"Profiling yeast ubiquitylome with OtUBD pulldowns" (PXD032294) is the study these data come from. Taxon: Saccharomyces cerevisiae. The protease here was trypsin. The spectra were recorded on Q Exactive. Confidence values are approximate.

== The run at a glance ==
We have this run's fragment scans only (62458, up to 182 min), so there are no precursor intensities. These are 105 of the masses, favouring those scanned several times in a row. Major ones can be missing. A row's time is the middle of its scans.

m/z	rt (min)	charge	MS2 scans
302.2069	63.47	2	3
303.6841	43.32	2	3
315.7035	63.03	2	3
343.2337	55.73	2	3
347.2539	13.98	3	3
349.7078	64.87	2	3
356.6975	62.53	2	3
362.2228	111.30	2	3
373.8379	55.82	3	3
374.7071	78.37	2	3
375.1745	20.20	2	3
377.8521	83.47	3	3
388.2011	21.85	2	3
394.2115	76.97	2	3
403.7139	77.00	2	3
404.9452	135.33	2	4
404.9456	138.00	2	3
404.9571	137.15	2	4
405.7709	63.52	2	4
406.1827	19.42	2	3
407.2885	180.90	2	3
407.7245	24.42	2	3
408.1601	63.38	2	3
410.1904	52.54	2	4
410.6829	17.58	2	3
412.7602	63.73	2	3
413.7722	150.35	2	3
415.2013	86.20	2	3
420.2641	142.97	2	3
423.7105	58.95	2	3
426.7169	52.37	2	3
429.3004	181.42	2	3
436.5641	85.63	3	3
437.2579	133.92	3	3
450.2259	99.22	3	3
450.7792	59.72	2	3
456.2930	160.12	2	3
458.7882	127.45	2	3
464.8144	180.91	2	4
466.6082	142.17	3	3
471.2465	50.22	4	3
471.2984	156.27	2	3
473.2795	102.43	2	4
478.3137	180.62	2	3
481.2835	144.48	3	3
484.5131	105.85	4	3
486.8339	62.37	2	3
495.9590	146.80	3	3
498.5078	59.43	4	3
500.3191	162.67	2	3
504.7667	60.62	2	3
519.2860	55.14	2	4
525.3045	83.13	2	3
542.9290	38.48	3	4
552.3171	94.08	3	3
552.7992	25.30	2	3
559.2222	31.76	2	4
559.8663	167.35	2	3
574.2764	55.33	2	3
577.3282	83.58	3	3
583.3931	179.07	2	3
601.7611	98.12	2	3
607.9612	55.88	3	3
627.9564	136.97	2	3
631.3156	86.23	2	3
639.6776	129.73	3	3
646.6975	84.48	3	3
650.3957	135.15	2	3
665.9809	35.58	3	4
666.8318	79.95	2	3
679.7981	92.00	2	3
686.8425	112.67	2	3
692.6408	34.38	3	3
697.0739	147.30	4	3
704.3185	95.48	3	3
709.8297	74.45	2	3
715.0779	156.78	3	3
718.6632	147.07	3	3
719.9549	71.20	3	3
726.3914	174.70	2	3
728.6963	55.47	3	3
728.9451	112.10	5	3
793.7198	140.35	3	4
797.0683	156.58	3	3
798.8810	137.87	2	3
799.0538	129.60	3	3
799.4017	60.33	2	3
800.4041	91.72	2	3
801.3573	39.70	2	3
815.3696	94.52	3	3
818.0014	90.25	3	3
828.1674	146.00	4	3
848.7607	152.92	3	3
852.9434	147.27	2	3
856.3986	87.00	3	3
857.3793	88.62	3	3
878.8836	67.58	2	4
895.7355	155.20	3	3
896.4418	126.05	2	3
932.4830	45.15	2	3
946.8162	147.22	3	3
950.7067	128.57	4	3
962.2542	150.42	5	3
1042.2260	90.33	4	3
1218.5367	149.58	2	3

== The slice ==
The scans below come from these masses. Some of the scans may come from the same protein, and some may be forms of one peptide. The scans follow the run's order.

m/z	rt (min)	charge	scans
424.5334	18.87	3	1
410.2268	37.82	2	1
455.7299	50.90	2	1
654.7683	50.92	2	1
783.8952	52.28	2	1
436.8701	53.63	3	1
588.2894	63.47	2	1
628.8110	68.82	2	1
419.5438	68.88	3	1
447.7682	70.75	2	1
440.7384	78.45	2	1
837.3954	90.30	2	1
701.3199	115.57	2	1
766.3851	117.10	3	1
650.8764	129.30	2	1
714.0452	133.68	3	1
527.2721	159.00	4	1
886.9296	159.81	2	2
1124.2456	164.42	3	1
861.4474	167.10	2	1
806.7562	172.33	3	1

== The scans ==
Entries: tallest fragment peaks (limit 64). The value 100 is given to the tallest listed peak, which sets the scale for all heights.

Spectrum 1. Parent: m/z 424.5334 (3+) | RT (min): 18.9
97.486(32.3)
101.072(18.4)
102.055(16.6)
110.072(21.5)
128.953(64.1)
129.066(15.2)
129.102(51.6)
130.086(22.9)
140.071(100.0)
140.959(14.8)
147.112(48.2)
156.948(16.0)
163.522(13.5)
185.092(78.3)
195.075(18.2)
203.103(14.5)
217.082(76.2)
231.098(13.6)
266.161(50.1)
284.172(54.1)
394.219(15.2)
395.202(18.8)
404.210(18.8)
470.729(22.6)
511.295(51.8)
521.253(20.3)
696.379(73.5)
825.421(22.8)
Interpretation: ETTDEGQVQHK
Reliability: 99%
Protein: 3-ketodihydrosphingosine reductase TSC10 (TSC10, P38342)
Annotation: immonium Q 101.072, a_1 102.055, immonium H 110.072, y_1-H2O 129.102, y_1-NH3 130.086, y_1 147.112, a_2 203.103, int(TD) 217.082, b_2 231.098, y_2-H2O 266.161, y_2 284.172, y_3-H2O 394.219, y_3-NH3 395.202, y_7-H2O^2 404.210, y_8^2 470.729, y_4 511.295, y_9^2 521.253, y_6 696.379, y_7 825.421

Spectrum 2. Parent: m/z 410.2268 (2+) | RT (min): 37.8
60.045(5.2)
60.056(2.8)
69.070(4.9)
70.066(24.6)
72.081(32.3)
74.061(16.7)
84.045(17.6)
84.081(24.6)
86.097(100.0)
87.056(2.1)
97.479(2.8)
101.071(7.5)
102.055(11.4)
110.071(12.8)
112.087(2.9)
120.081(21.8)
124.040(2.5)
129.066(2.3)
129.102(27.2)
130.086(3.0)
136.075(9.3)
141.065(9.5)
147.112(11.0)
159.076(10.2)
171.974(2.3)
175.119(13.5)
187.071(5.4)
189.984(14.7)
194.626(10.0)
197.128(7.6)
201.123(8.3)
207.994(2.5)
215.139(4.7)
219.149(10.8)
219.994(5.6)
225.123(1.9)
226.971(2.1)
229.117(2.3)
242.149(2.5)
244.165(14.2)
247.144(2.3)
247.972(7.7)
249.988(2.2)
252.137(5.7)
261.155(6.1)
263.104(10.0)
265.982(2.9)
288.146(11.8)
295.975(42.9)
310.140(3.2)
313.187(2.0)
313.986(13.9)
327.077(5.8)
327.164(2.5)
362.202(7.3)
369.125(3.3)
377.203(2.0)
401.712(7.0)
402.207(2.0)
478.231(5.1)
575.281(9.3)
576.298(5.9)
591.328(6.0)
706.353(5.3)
Interpretation: IDTLTEK
Reliability: 35%
Next best: another sequence or form - 65%
Protein: Serine/threonine-protein kinase RCK2 (RCK2, P38623), if the peptide is right
Annotation: immonium T 74.061, immonium E-H2O 84.045, immonium K-NH3 84.081, immonium L/I 86.097, immonium E 102.055, y_1-H2O 129.102, y_1-NH3 130.086, y_1 147.112, a_2 201.123, b_2 229.117, y_3 377.203, prec-NH3^2 401.712, y_5 591.328, y_6 706.353

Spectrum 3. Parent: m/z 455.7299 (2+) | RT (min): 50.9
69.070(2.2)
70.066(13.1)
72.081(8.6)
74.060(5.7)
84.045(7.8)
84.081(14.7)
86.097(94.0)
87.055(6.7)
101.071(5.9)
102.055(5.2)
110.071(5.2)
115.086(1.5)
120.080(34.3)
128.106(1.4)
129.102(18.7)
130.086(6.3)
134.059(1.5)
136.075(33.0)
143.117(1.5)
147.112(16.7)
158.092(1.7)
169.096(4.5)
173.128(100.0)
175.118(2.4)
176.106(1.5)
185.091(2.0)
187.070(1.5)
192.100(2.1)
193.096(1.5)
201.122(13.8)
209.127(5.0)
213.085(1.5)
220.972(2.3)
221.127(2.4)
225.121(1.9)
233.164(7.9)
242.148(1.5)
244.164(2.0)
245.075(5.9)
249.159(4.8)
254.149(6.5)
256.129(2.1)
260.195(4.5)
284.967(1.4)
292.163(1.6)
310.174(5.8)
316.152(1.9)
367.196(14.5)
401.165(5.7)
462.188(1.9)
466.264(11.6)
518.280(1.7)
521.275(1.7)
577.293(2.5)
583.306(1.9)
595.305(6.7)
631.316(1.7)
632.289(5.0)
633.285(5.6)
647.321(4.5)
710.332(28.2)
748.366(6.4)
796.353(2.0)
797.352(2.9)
Interpretation: SLDEVGYK
Reliability: 99%
Protein: Valine amino-acid permease (BAP3, P41815)
Annotation: immonium V 72.081, immonium E-H2O 84.045, immonium K-NH3 84.081, immonium L/I 86.097, immonium E 102.055, y_1-H2O 129.102, y_1-NH3 130.086, immonium Y 136.075, y_1 147.112, a_2 173.128, b_2 201.122, y_4-NH3^2 225.121, int(DE) 245.075, y_2-H2O 292.163, y_2 310.174, b_3 316.152, y_3 367.196, int(DEVG) 401.165, y_4 466.264, y_5-H2O 577.293, y_5 595.305, y_6 710.332

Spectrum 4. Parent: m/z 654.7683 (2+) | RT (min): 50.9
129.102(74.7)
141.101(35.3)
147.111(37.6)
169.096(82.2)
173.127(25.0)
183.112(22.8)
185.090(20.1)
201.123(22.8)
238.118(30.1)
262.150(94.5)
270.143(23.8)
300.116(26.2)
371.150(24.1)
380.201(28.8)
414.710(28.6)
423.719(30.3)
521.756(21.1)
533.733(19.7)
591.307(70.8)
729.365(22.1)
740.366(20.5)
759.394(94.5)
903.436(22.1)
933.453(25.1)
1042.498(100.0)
Interpretation: no confident match

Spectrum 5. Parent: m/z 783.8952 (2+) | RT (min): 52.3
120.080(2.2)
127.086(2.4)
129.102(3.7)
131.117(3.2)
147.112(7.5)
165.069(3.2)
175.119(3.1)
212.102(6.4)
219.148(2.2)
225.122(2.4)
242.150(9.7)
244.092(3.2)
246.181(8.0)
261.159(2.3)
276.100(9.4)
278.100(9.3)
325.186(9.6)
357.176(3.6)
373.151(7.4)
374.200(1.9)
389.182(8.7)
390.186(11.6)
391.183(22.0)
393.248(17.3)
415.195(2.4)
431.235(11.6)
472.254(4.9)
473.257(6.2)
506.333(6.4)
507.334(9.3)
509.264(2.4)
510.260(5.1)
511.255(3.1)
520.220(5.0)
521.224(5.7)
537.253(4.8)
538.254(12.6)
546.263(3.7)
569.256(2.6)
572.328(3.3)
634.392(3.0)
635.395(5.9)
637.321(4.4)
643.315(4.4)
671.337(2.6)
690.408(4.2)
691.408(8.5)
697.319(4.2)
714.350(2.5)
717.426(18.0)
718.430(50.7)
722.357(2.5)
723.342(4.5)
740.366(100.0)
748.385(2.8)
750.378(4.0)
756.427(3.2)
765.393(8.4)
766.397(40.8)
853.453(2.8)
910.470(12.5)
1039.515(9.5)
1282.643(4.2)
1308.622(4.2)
Interpretation: no confident match

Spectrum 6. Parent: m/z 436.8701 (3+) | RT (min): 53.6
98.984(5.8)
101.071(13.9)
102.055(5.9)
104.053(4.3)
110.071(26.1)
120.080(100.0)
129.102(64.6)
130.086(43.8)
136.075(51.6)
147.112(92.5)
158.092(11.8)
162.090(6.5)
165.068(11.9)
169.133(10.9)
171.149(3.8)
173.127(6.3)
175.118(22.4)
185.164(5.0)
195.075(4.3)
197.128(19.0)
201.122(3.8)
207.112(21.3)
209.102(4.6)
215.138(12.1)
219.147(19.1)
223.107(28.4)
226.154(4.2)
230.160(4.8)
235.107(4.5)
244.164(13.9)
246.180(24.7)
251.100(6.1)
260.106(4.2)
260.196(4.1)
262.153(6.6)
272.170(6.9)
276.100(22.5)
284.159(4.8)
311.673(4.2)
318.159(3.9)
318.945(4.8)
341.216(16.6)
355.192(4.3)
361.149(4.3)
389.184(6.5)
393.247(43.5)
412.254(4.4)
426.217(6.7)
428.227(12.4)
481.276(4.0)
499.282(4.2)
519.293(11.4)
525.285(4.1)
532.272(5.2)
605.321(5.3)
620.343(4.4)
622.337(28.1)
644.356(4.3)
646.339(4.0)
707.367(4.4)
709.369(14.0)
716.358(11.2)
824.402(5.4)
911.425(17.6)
Interpretation: FSYSDSPVNHR
Reliability: 99%
Protein: GTPase-interacting component 2 (GIC2, Q06648)
Annotation: immonium H 110.071, immonium F 120.080, immonium Y 136.075, y_1-NH3 158.092, y_1 175.118, a_2 207.112, b_2 235.107, int(SPV) 284.159, y_5^2 311.673, y_6^2 355.192, y_3 426.217, y_4 525.285, y_5-NH3 605.321, y_5 622.337, y_6 709.369, y_7 824.402, y_8 911.425

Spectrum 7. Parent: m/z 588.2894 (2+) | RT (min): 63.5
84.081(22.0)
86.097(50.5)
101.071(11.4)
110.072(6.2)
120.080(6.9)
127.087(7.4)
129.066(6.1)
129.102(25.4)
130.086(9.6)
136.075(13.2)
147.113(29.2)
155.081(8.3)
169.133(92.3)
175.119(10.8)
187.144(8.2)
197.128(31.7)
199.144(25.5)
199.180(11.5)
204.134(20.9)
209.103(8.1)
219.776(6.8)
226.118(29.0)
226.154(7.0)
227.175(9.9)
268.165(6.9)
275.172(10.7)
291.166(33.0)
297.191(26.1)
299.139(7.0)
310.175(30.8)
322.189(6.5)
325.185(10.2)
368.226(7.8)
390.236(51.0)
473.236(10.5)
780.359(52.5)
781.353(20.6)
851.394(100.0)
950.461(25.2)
Interpretation: AGPVAGSYYYK
Reliability: 99%
Protein: Protein CBP3, mitochondrial (CBP3, P21560)
Annotation: immonium K-NH3 84.081, a_2 101.071, b_2 129.066, y_1-H2O 129.102, y_1-NH3 130.086, immonium Y 136.075, y_1 147.113, b_3 226.118, int(PVA) 268.165, a_4 297.191, y_2 310.175, b_4 325.185, y_3 473.236, y_6 780.359, y_7 851.394, y_8 950.461

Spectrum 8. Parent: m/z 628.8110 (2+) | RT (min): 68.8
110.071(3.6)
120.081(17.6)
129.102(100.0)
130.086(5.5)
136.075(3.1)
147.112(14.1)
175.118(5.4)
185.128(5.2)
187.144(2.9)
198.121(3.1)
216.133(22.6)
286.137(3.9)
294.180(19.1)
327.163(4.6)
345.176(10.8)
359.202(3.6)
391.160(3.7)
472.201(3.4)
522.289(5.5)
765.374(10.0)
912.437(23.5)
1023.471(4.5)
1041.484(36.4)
Interpretation: SKEFNEEVFK
Reliability: 99%
Protein: Protein translocation protein SEC63 (SEC63, P14906)
Annotation: immonium F 120.081, y_1-H2O 129.102, y_1-NH3 130.086, y_1 147.112, b_2-H2O 198.121, b_2 216.133, y_2 294.180, b_3-H2O 327.163, b_3 345.176, int(EFN) 391.160, int(NEEV) 472.201, y_4 522.289, y_6 765.374, y_7 912.437, y_8-H2O 1023.471, y_8 1041.484

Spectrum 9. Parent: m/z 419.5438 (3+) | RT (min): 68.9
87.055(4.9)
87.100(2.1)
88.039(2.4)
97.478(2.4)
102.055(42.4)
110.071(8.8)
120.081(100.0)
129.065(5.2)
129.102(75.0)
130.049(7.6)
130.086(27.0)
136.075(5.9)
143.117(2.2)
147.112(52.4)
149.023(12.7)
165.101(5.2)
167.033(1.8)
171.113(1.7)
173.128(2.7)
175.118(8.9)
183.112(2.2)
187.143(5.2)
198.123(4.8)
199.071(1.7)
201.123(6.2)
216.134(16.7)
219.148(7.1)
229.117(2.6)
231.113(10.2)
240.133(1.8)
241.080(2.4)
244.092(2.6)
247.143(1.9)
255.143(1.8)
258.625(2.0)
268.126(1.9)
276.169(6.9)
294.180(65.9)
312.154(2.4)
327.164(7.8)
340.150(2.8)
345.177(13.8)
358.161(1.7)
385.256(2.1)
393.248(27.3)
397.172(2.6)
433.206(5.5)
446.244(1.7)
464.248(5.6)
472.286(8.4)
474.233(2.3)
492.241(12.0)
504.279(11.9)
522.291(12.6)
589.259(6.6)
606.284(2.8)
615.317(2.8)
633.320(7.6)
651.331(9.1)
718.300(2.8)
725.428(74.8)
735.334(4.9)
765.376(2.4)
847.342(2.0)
The same neutral mass as scan 8, at another charge and at about the same time. The peaks in common include that scan's b_2, b_3, y_1, y_2, y_4 and y_6.
Interpretation: SKEFNEEVFK
Reliability: 99%
Protein: Protein translocation protein SEC63 (SEC63, P14906)
Annotation: immonium N 87.055, immonium E 102.055, immonium F 120.081, y_1-H2O 129.102, y_1-NH3 130.086, y_1 147.112, b_2-H2O 198.123, int(EV-CO) 201.123, b_2 216.134, int(VF-CO) 219.148, int(EV) 229.117, int(NE) 244.092, int(VF) 247.143, y_2-H2O 276.169, y_2 294.180, b_3-H2O 327.164, int(EEV-H2O) 340.150, b_3 345.177, int(EEV) 358.161, y_3 393.248, a_4 464.248, b_4-H2O 474.233, b_4 492.241, y_4-H2O 504.279, y_4 522.291, b_5-NH3 589.259, b_5 606.284, y_5-H2O 633.320, y_5 651.331, b_6-NH3 718.300, b_6 735.334, y_6 765.376, b_7-NH3 847.342

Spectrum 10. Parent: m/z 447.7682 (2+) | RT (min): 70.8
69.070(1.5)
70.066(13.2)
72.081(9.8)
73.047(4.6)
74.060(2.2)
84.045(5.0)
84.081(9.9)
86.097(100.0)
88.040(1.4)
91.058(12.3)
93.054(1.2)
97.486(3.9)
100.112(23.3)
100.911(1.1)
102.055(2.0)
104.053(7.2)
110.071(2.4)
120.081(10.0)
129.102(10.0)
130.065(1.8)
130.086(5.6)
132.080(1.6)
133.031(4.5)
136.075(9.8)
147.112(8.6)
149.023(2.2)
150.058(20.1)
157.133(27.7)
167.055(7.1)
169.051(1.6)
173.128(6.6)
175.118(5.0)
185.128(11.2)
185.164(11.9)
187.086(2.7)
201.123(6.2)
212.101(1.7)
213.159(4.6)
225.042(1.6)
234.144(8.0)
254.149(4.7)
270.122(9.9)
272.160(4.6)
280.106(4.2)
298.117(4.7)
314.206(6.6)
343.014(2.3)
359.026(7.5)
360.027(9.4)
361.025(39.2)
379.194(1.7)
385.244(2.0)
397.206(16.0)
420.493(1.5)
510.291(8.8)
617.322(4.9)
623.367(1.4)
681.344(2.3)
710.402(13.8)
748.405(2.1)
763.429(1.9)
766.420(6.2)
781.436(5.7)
Interpretation: LASIIYSK
Reliability: 99%
Protein: Iron transporter FTH1 (FTH1, P38310)
Annotation: immonium K-NH3 84.081, immonium L/I 86.097, y_1-H2O 129.102, y_1-NH3 130.086, immonium Y 136.075, y_1 147.112, a_2 157.133, int(SI-CO) 173.128, b_2 185.128, int(SI) 201.123, y_2 234.144, b_3-H2O 254.149, b_3 272.160, int(SII) 314.206, y_3-H2O 379.194, b_4 385.244, y_3 397.206, y_4 510.291, y_5 623.367, y_6 710.402, y_7-H2O 763.429, y_7 781.436

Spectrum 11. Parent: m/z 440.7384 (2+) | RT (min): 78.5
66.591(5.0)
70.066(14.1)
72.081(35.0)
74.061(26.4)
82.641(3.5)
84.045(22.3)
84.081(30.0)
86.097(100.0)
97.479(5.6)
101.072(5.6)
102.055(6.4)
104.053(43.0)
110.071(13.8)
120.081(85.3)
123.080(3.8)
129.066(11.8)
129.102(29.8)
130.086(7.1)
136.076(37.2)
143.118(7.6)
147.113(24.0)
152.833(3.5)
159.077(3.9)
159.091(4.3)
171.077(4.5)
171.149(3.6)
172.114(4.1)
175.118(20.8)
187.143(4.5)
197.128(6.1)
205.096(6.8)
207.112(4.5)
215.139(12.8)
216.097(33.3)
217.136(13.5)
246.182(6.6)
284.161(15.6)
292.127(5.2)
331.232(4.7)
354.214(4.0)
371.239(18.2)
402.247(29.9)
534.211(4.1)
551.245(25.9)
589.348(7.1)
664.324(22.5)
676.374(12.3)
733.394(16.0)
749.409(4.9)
Interpretation: FGSFAPVR
Reliability: 99%
Protein: Phospholipase D1 (SPO14, P36126)
Annotation: immonium P 70.066, immonium V 72.081, immonium F 120.081, y_1 175.118, b_2 205.096, b_3 292.127, y_3-NH3 354.214, y_3 371.239, y_5 589.348, y_6 676.374, y_7 733.394

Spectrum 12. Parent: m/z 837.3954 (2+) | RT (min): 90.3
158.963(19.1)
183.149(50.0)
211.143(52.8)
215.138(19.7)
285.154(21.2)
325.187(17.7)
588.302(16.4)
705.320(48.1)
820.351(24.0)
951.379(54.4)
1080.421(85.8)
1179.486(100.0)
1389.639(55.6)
Interpretation: VANPIVEMDGDEQTR
Reliability: 90%
Protein: Isocitrate dehydrogenase [NADP] cytoplasmic (IDP2, P41939)
Annotation: int(PI-CO) 183.149, int(PI) 211.143, b_3 285.154, int(NPI) 325.187, y_6 705.320, y_7 820.351, y_8 951.379, y_9 1080.421, y_10 1179.486, y_12 1389.639

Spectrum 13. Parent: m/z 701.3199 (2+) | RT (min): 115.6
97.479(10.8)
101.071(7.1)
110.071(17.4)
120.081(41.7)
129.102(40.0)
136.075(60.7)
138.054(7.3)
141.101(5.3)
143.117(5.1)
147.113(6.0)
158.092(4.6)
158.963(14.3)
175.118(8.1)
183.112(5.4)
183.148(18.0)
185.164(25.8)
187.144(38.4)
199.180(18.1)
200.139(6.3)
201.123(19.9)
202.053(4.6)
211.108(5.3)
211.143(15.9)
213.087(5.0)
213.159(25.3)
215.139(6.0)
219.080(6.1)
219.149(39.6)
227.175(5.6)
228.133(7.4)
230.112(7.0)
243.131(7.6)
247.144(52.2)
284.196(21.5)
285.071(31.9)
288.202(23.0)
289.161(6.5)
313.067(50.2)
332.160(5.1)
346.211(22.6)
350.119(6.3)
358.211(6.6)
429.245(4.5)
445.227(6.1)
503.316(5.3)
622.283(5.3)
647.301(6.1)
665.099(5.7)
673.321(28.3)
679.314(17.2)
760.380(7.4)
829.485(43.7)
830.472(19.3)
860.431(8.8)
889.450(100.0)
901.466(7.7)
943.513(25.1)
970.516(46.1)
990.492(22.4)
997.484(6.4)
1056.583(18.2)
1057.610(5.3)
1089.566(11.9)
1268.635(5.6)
Interpretation: YC[Methylthio]VTPIFNENR
Reliability: 99%
Protein: Probable tubulin--tyrosine ligase PBY1 (PBY1, P38254)
Annotation: immonium F 120.081, immonium Y 136.075, y_1-NH3 158.092, y_1 175.118, a_2 285.071, y_2 289.161, b_2 313.067, int(C[Methylthio]VT) 350.119, int(PIF) 358.211, y_7^2 445.227, y_5 679.314, y_7 889.450, y_8 990.492, y_9 1089.566

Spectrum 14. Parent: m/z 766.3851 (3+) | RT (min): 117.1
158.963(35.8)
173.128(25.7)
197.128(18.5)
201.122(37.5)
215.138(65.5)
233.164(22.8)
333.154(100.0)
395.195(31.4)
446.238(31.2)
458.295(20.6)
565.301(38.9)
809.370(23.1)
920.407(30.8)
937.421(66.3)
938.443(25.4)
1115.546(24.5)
Interpretation: FGQILESATVNTVQEDGIM[Oxidation]TK
Reliability: 90%
Protein: Isocitrate dehydrogenase [NADP] cytoplasmic (IDP2, P41939)
Annotation: int(TV-CO) 173.128, int(TV) 201.122, b_3 333.154, y_3 395.195, b_4 446.238, y_5 565.301, y_7 809.370, y_8-NH3 920.407, y_8 937.421

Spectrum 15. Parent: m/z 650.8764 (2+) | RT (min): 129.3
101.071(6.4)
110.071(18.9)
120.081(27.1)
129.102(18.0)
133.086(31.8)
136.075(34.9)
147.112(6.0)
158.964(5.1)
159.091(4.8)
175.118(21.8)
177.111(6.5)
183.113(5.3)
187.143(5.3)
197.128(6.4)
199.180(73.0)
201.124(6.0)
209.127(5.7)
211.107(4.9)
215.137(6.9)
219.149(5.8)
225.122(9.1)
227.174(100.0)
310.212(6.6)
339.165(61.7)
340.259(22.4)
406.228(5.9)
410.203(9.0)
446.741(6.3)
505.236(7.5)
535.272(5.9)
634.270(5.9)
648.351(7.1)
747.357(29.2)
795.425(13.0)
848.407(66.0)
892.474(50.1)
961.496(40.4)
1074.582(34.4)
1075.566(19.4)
Interpretation: LLLLTLENSER
Reliability: 99%
Protein: Phospholipase D1 (SPO14, P36126)
Annotation: y_1 175.118, int(LT-CO) 187.143, int(LT-H2O) 197.128, a_2 199.180, int(LT) 215.137, b_2 227.174, b_3 340.259, y_4 505.236, y_5 634.270, y_6 747.357, y_7 848.407, y_8 961.496, y_9 1074.582

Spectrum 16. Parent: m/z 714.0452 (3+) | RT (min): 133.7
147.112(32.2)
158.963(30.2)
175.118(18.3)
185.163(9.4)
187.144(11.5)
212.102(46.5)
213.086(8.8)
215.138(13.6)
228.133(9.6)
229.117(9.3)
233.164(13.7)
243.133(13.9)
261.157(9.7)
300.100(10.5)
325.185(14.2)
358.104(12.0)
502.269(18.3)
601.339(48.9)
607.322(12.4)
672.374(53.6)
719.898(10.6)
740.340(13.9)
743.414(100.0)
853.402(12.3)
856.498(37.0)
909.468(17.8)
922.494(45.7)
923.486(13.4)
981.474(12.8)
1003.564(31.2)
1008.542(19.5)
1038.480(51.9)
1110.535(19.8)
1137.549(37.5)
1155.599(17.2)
Interpretation: EQIHSITNDVFLAAVNVNR
Reliability: 90%
Protein: Probable tubulin--tyrosine ligase PBY1 (PBY1, P38254)
Annotation: y_1 175.118, int(IT-CO) 187.144, int(IT) 215.138, int(FL-CO) 233.164, int(FL) 261.157, y_4 502.269, y_5 601.339, y_6 672.374, y_7 743.414, y_8 856.498, y_9 1003.564, b_9 1038.480, b_10 1137.549

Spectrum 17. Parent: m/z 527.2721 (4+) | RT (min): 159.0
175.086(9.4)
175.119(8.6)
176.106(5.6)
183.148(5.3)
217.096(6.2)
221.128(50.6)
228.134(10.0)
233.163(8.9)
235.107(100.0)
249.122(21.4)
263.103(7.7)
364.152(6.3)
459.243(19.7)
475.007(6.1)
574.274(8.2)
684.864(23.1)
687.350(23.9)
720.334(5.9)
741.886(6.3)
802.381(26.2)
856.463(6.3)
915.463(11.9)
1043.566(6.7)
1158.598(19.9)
Interpretation: DFTFLNPLDKIDLDFHR
Reliability: 99%
Protein: Valine amino-acid permease (BAP3, P41815)
Annotation: y_1 175.119, int(FT-CO) 221.128, int(LN) 228.134, a_2 235.107, int(FT) 249.122, b_2 263.103, b_3 364.152, y_3 459.243, y_4 574.274, y_11^2 684.864, y_5 687.350, b_6-H2O 720.334, y_12^2 741.886, y_6 802.381, y_7 915.463, y_8 1043.566, y_9 1158.598

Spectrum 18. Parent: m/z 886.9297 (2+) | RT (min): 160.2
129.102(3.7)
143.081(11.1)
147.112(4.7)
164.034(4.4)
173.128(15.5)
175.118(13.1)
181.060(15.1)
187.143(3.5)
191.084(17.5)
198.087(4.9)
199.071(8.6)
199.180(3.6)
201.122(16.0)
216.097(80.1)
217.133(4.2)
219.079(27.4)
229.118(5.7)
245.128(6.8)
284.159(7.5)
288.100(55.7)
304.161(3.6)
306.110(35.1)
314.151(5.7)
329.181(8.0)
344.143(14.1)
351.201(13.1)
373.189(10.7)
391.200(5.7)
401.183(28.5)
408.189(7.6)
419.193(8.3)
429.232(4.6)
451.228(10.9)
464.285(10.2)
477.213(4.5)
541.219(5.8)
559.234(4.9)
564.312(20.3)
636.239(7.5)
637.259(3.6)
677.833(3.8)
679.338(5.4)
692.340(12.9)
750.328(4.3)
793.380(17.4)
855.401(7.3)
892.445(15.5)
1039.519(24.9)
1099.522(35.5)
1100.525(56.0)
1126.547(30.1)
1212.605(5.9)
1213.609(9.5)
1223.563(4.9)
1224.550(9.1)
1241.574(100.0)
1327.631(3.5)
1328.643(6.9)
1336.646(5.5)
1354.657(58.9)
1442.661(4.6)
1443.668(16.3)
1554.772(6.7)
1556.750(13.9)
Interpretation: unassigned

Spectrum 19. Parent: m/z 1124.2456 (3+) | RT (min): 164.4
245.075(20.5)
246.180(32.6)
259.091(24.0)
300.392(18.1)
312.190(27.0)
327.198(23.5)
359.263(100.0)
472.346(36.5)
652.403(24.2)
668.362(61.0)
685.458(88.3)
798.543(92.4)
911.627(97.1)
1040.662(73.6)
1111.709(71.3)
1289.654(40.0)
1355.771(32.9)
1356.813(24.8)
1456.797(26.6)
Interpretation: VLPLTQLDSTQEDEEESTDEAELINVLLVK
Reliability: 90%
Protein: Pre-mRNA-splicing factor SYF1 (SYF1, Q04048)
Annotation: int(ED) 245.075, y_2 246.180, int(EE) 259.091, int(PLT) 312.190, y_3 359.263, y_4 472.346, b_6 652.403, int(PLTQLD) 668.362, y_6 685.458, y_7 798.543, y_8 911.627, y_9 1040.662, y_10 1111.709, y_12 1355.771, y_13 1456.797

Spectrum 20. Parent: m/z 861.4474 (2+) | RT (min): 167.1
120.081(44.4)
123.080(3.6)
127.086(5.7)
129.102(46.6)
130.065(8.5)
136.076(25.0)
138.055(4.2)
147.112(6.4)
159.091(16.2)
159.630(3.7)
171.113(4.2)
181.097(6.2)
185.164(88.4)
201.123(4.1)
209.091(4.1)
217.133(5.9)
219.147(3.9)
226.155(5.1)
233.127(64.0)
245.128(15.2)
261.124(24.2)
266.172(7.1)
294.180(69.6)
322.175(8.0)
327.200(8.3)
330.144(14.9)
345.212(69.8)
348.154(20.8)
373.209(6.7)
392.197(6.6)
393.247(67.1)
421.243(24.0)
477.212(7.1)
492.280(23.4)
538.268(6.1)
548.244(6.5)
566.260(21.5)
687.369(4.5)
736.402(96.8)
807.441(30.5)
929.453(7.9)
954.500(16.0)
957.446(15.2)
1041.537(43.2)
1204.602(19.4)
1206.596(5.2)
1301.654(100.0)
Interpretation: [Gln->pyro-Glu]-QPLVPYSFAPFFPTK
Reliability: 99%
Protein: Protein translocation protein SEC63 (SEC63, P14906)
Annotation: immonium F 120.081, y_1-H2O 129.102, immonium Y 136.076, y_1 147.112, a_2 181.097, b_2 209.091, int(PF-CO) 217.133, int(PY-CO) 233.127, int(PF) 245.128, int(PY) 261.124, a_3 294.180, b_3 322.175, y_3-H2O 327.200, int(PYS-H2O) 330.144, y_3 345.212, int(PYS) 348.154, int(PFF) 392.197, a_4 393.247, b_4 421.243, y_4 492.280, int(PYSFA) 566.260, y_6 736.402, y_7 807.441, y_8 954.500, y_9 1041.537, y_10 1204.602, y_11 1301.654

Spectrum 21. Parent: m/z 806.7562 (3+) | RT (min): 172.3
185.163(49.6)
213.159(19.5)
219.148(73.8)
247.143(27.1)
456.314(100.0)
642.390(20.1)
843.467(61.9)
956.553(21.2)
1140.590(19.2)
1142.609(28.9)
Interpretation: VLC[Methylthio]GSPGYINLLDALNSWPLVK
Reliability: 90%
Protein: Bifunctional purine biosynthesis protein ADE17 (ADE17, P38009)
Annotation: a_2 185.163, b_2 213.159, y_4 456.314, y_5 642.390, y_7 843.467, y_8 956.553, y_10 1142.609

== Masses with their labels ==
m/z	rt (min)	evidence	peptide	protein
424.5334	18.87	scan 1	ETTDEGQVQHK	TSC10
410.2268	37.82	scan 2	IDTLTEK (only a guess)	RCK2, if the peptide is right
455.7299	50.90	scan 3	SLDEVGYK	BAP3
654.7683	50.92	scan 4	unlabelled	-
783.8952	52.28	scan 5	unlabelled	-
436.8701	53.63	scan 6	FSYSDSPVNHR	GIC2
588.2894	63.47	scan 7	AGPVAGSYYYK	CBP3
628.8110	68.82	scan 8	SKEFNEEVFK	SEC63
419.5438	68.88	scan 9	SKEFNEEVFK	SEC63
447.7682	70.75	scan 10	LASIIYSK	FTH1
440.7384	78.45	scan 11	FGSFAPVR	SPO14
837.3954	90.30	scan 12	VANPIVEMDGDEQTR	IDP2
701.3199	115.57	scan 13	YC[Methylthio]VTPIFNENR	PBY1
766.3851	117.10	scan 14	FGQILESATVNTVQEDGIM[Oxidation]TK	IDP2
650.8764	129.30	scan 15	LLLLTLENSER	SPO14
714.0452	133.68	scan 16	EQIHSITNDVFLAAVNVNR	PBY1
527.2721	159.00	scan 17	DFTFLNPLDKIDLDFHR	BAP3
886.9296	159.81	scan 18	unlabelled	-
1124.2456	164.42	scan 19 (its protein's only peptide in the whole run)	VLPLTQLDSTQEDEEESTDEAELINVLLVK	SYF1 (rests on one peptide)
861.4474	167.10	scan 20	[Gln->pyro-Glu]-QPLVPYSFAPFFPTK	SEC63
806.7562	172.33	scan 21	VLC[Methylthio]GSPGYINLLDALNSWPLVK	ADE17

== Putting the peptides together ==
- Scans 3 and 17: 2 peptides of Valine amino-acid permease (BAP3, P41815). These scans cover residues 484-491 and 555-571 of its 604 residues.
- Scans 8, 9 and 20: 2 peptides of Protein translocation protein SEC63 (SEC63, P14906). These scans cover residues 51-60 and 494-508 of its 663 residues.
- Scans 11 and 15: 2 peptides of Phospholipase D1 (SPO14, P36126). These scans cover residues 628-638 and 672-679 of its 1683 residues.
- Scans 12 and 14: 2 peptides of Isocitrate dehydrogenase [NADP] cytoplasmic (IDP2, P41939). These scans cover residues 6-20 and 355-375 of its 412 residues.
- Scans 13 and 16: 2 peptides of Probable tubulin--tyrosine ligase PBY1 (PBY1, P38254). These scans cover residues 646-664 and 721-731 of its 753 residues.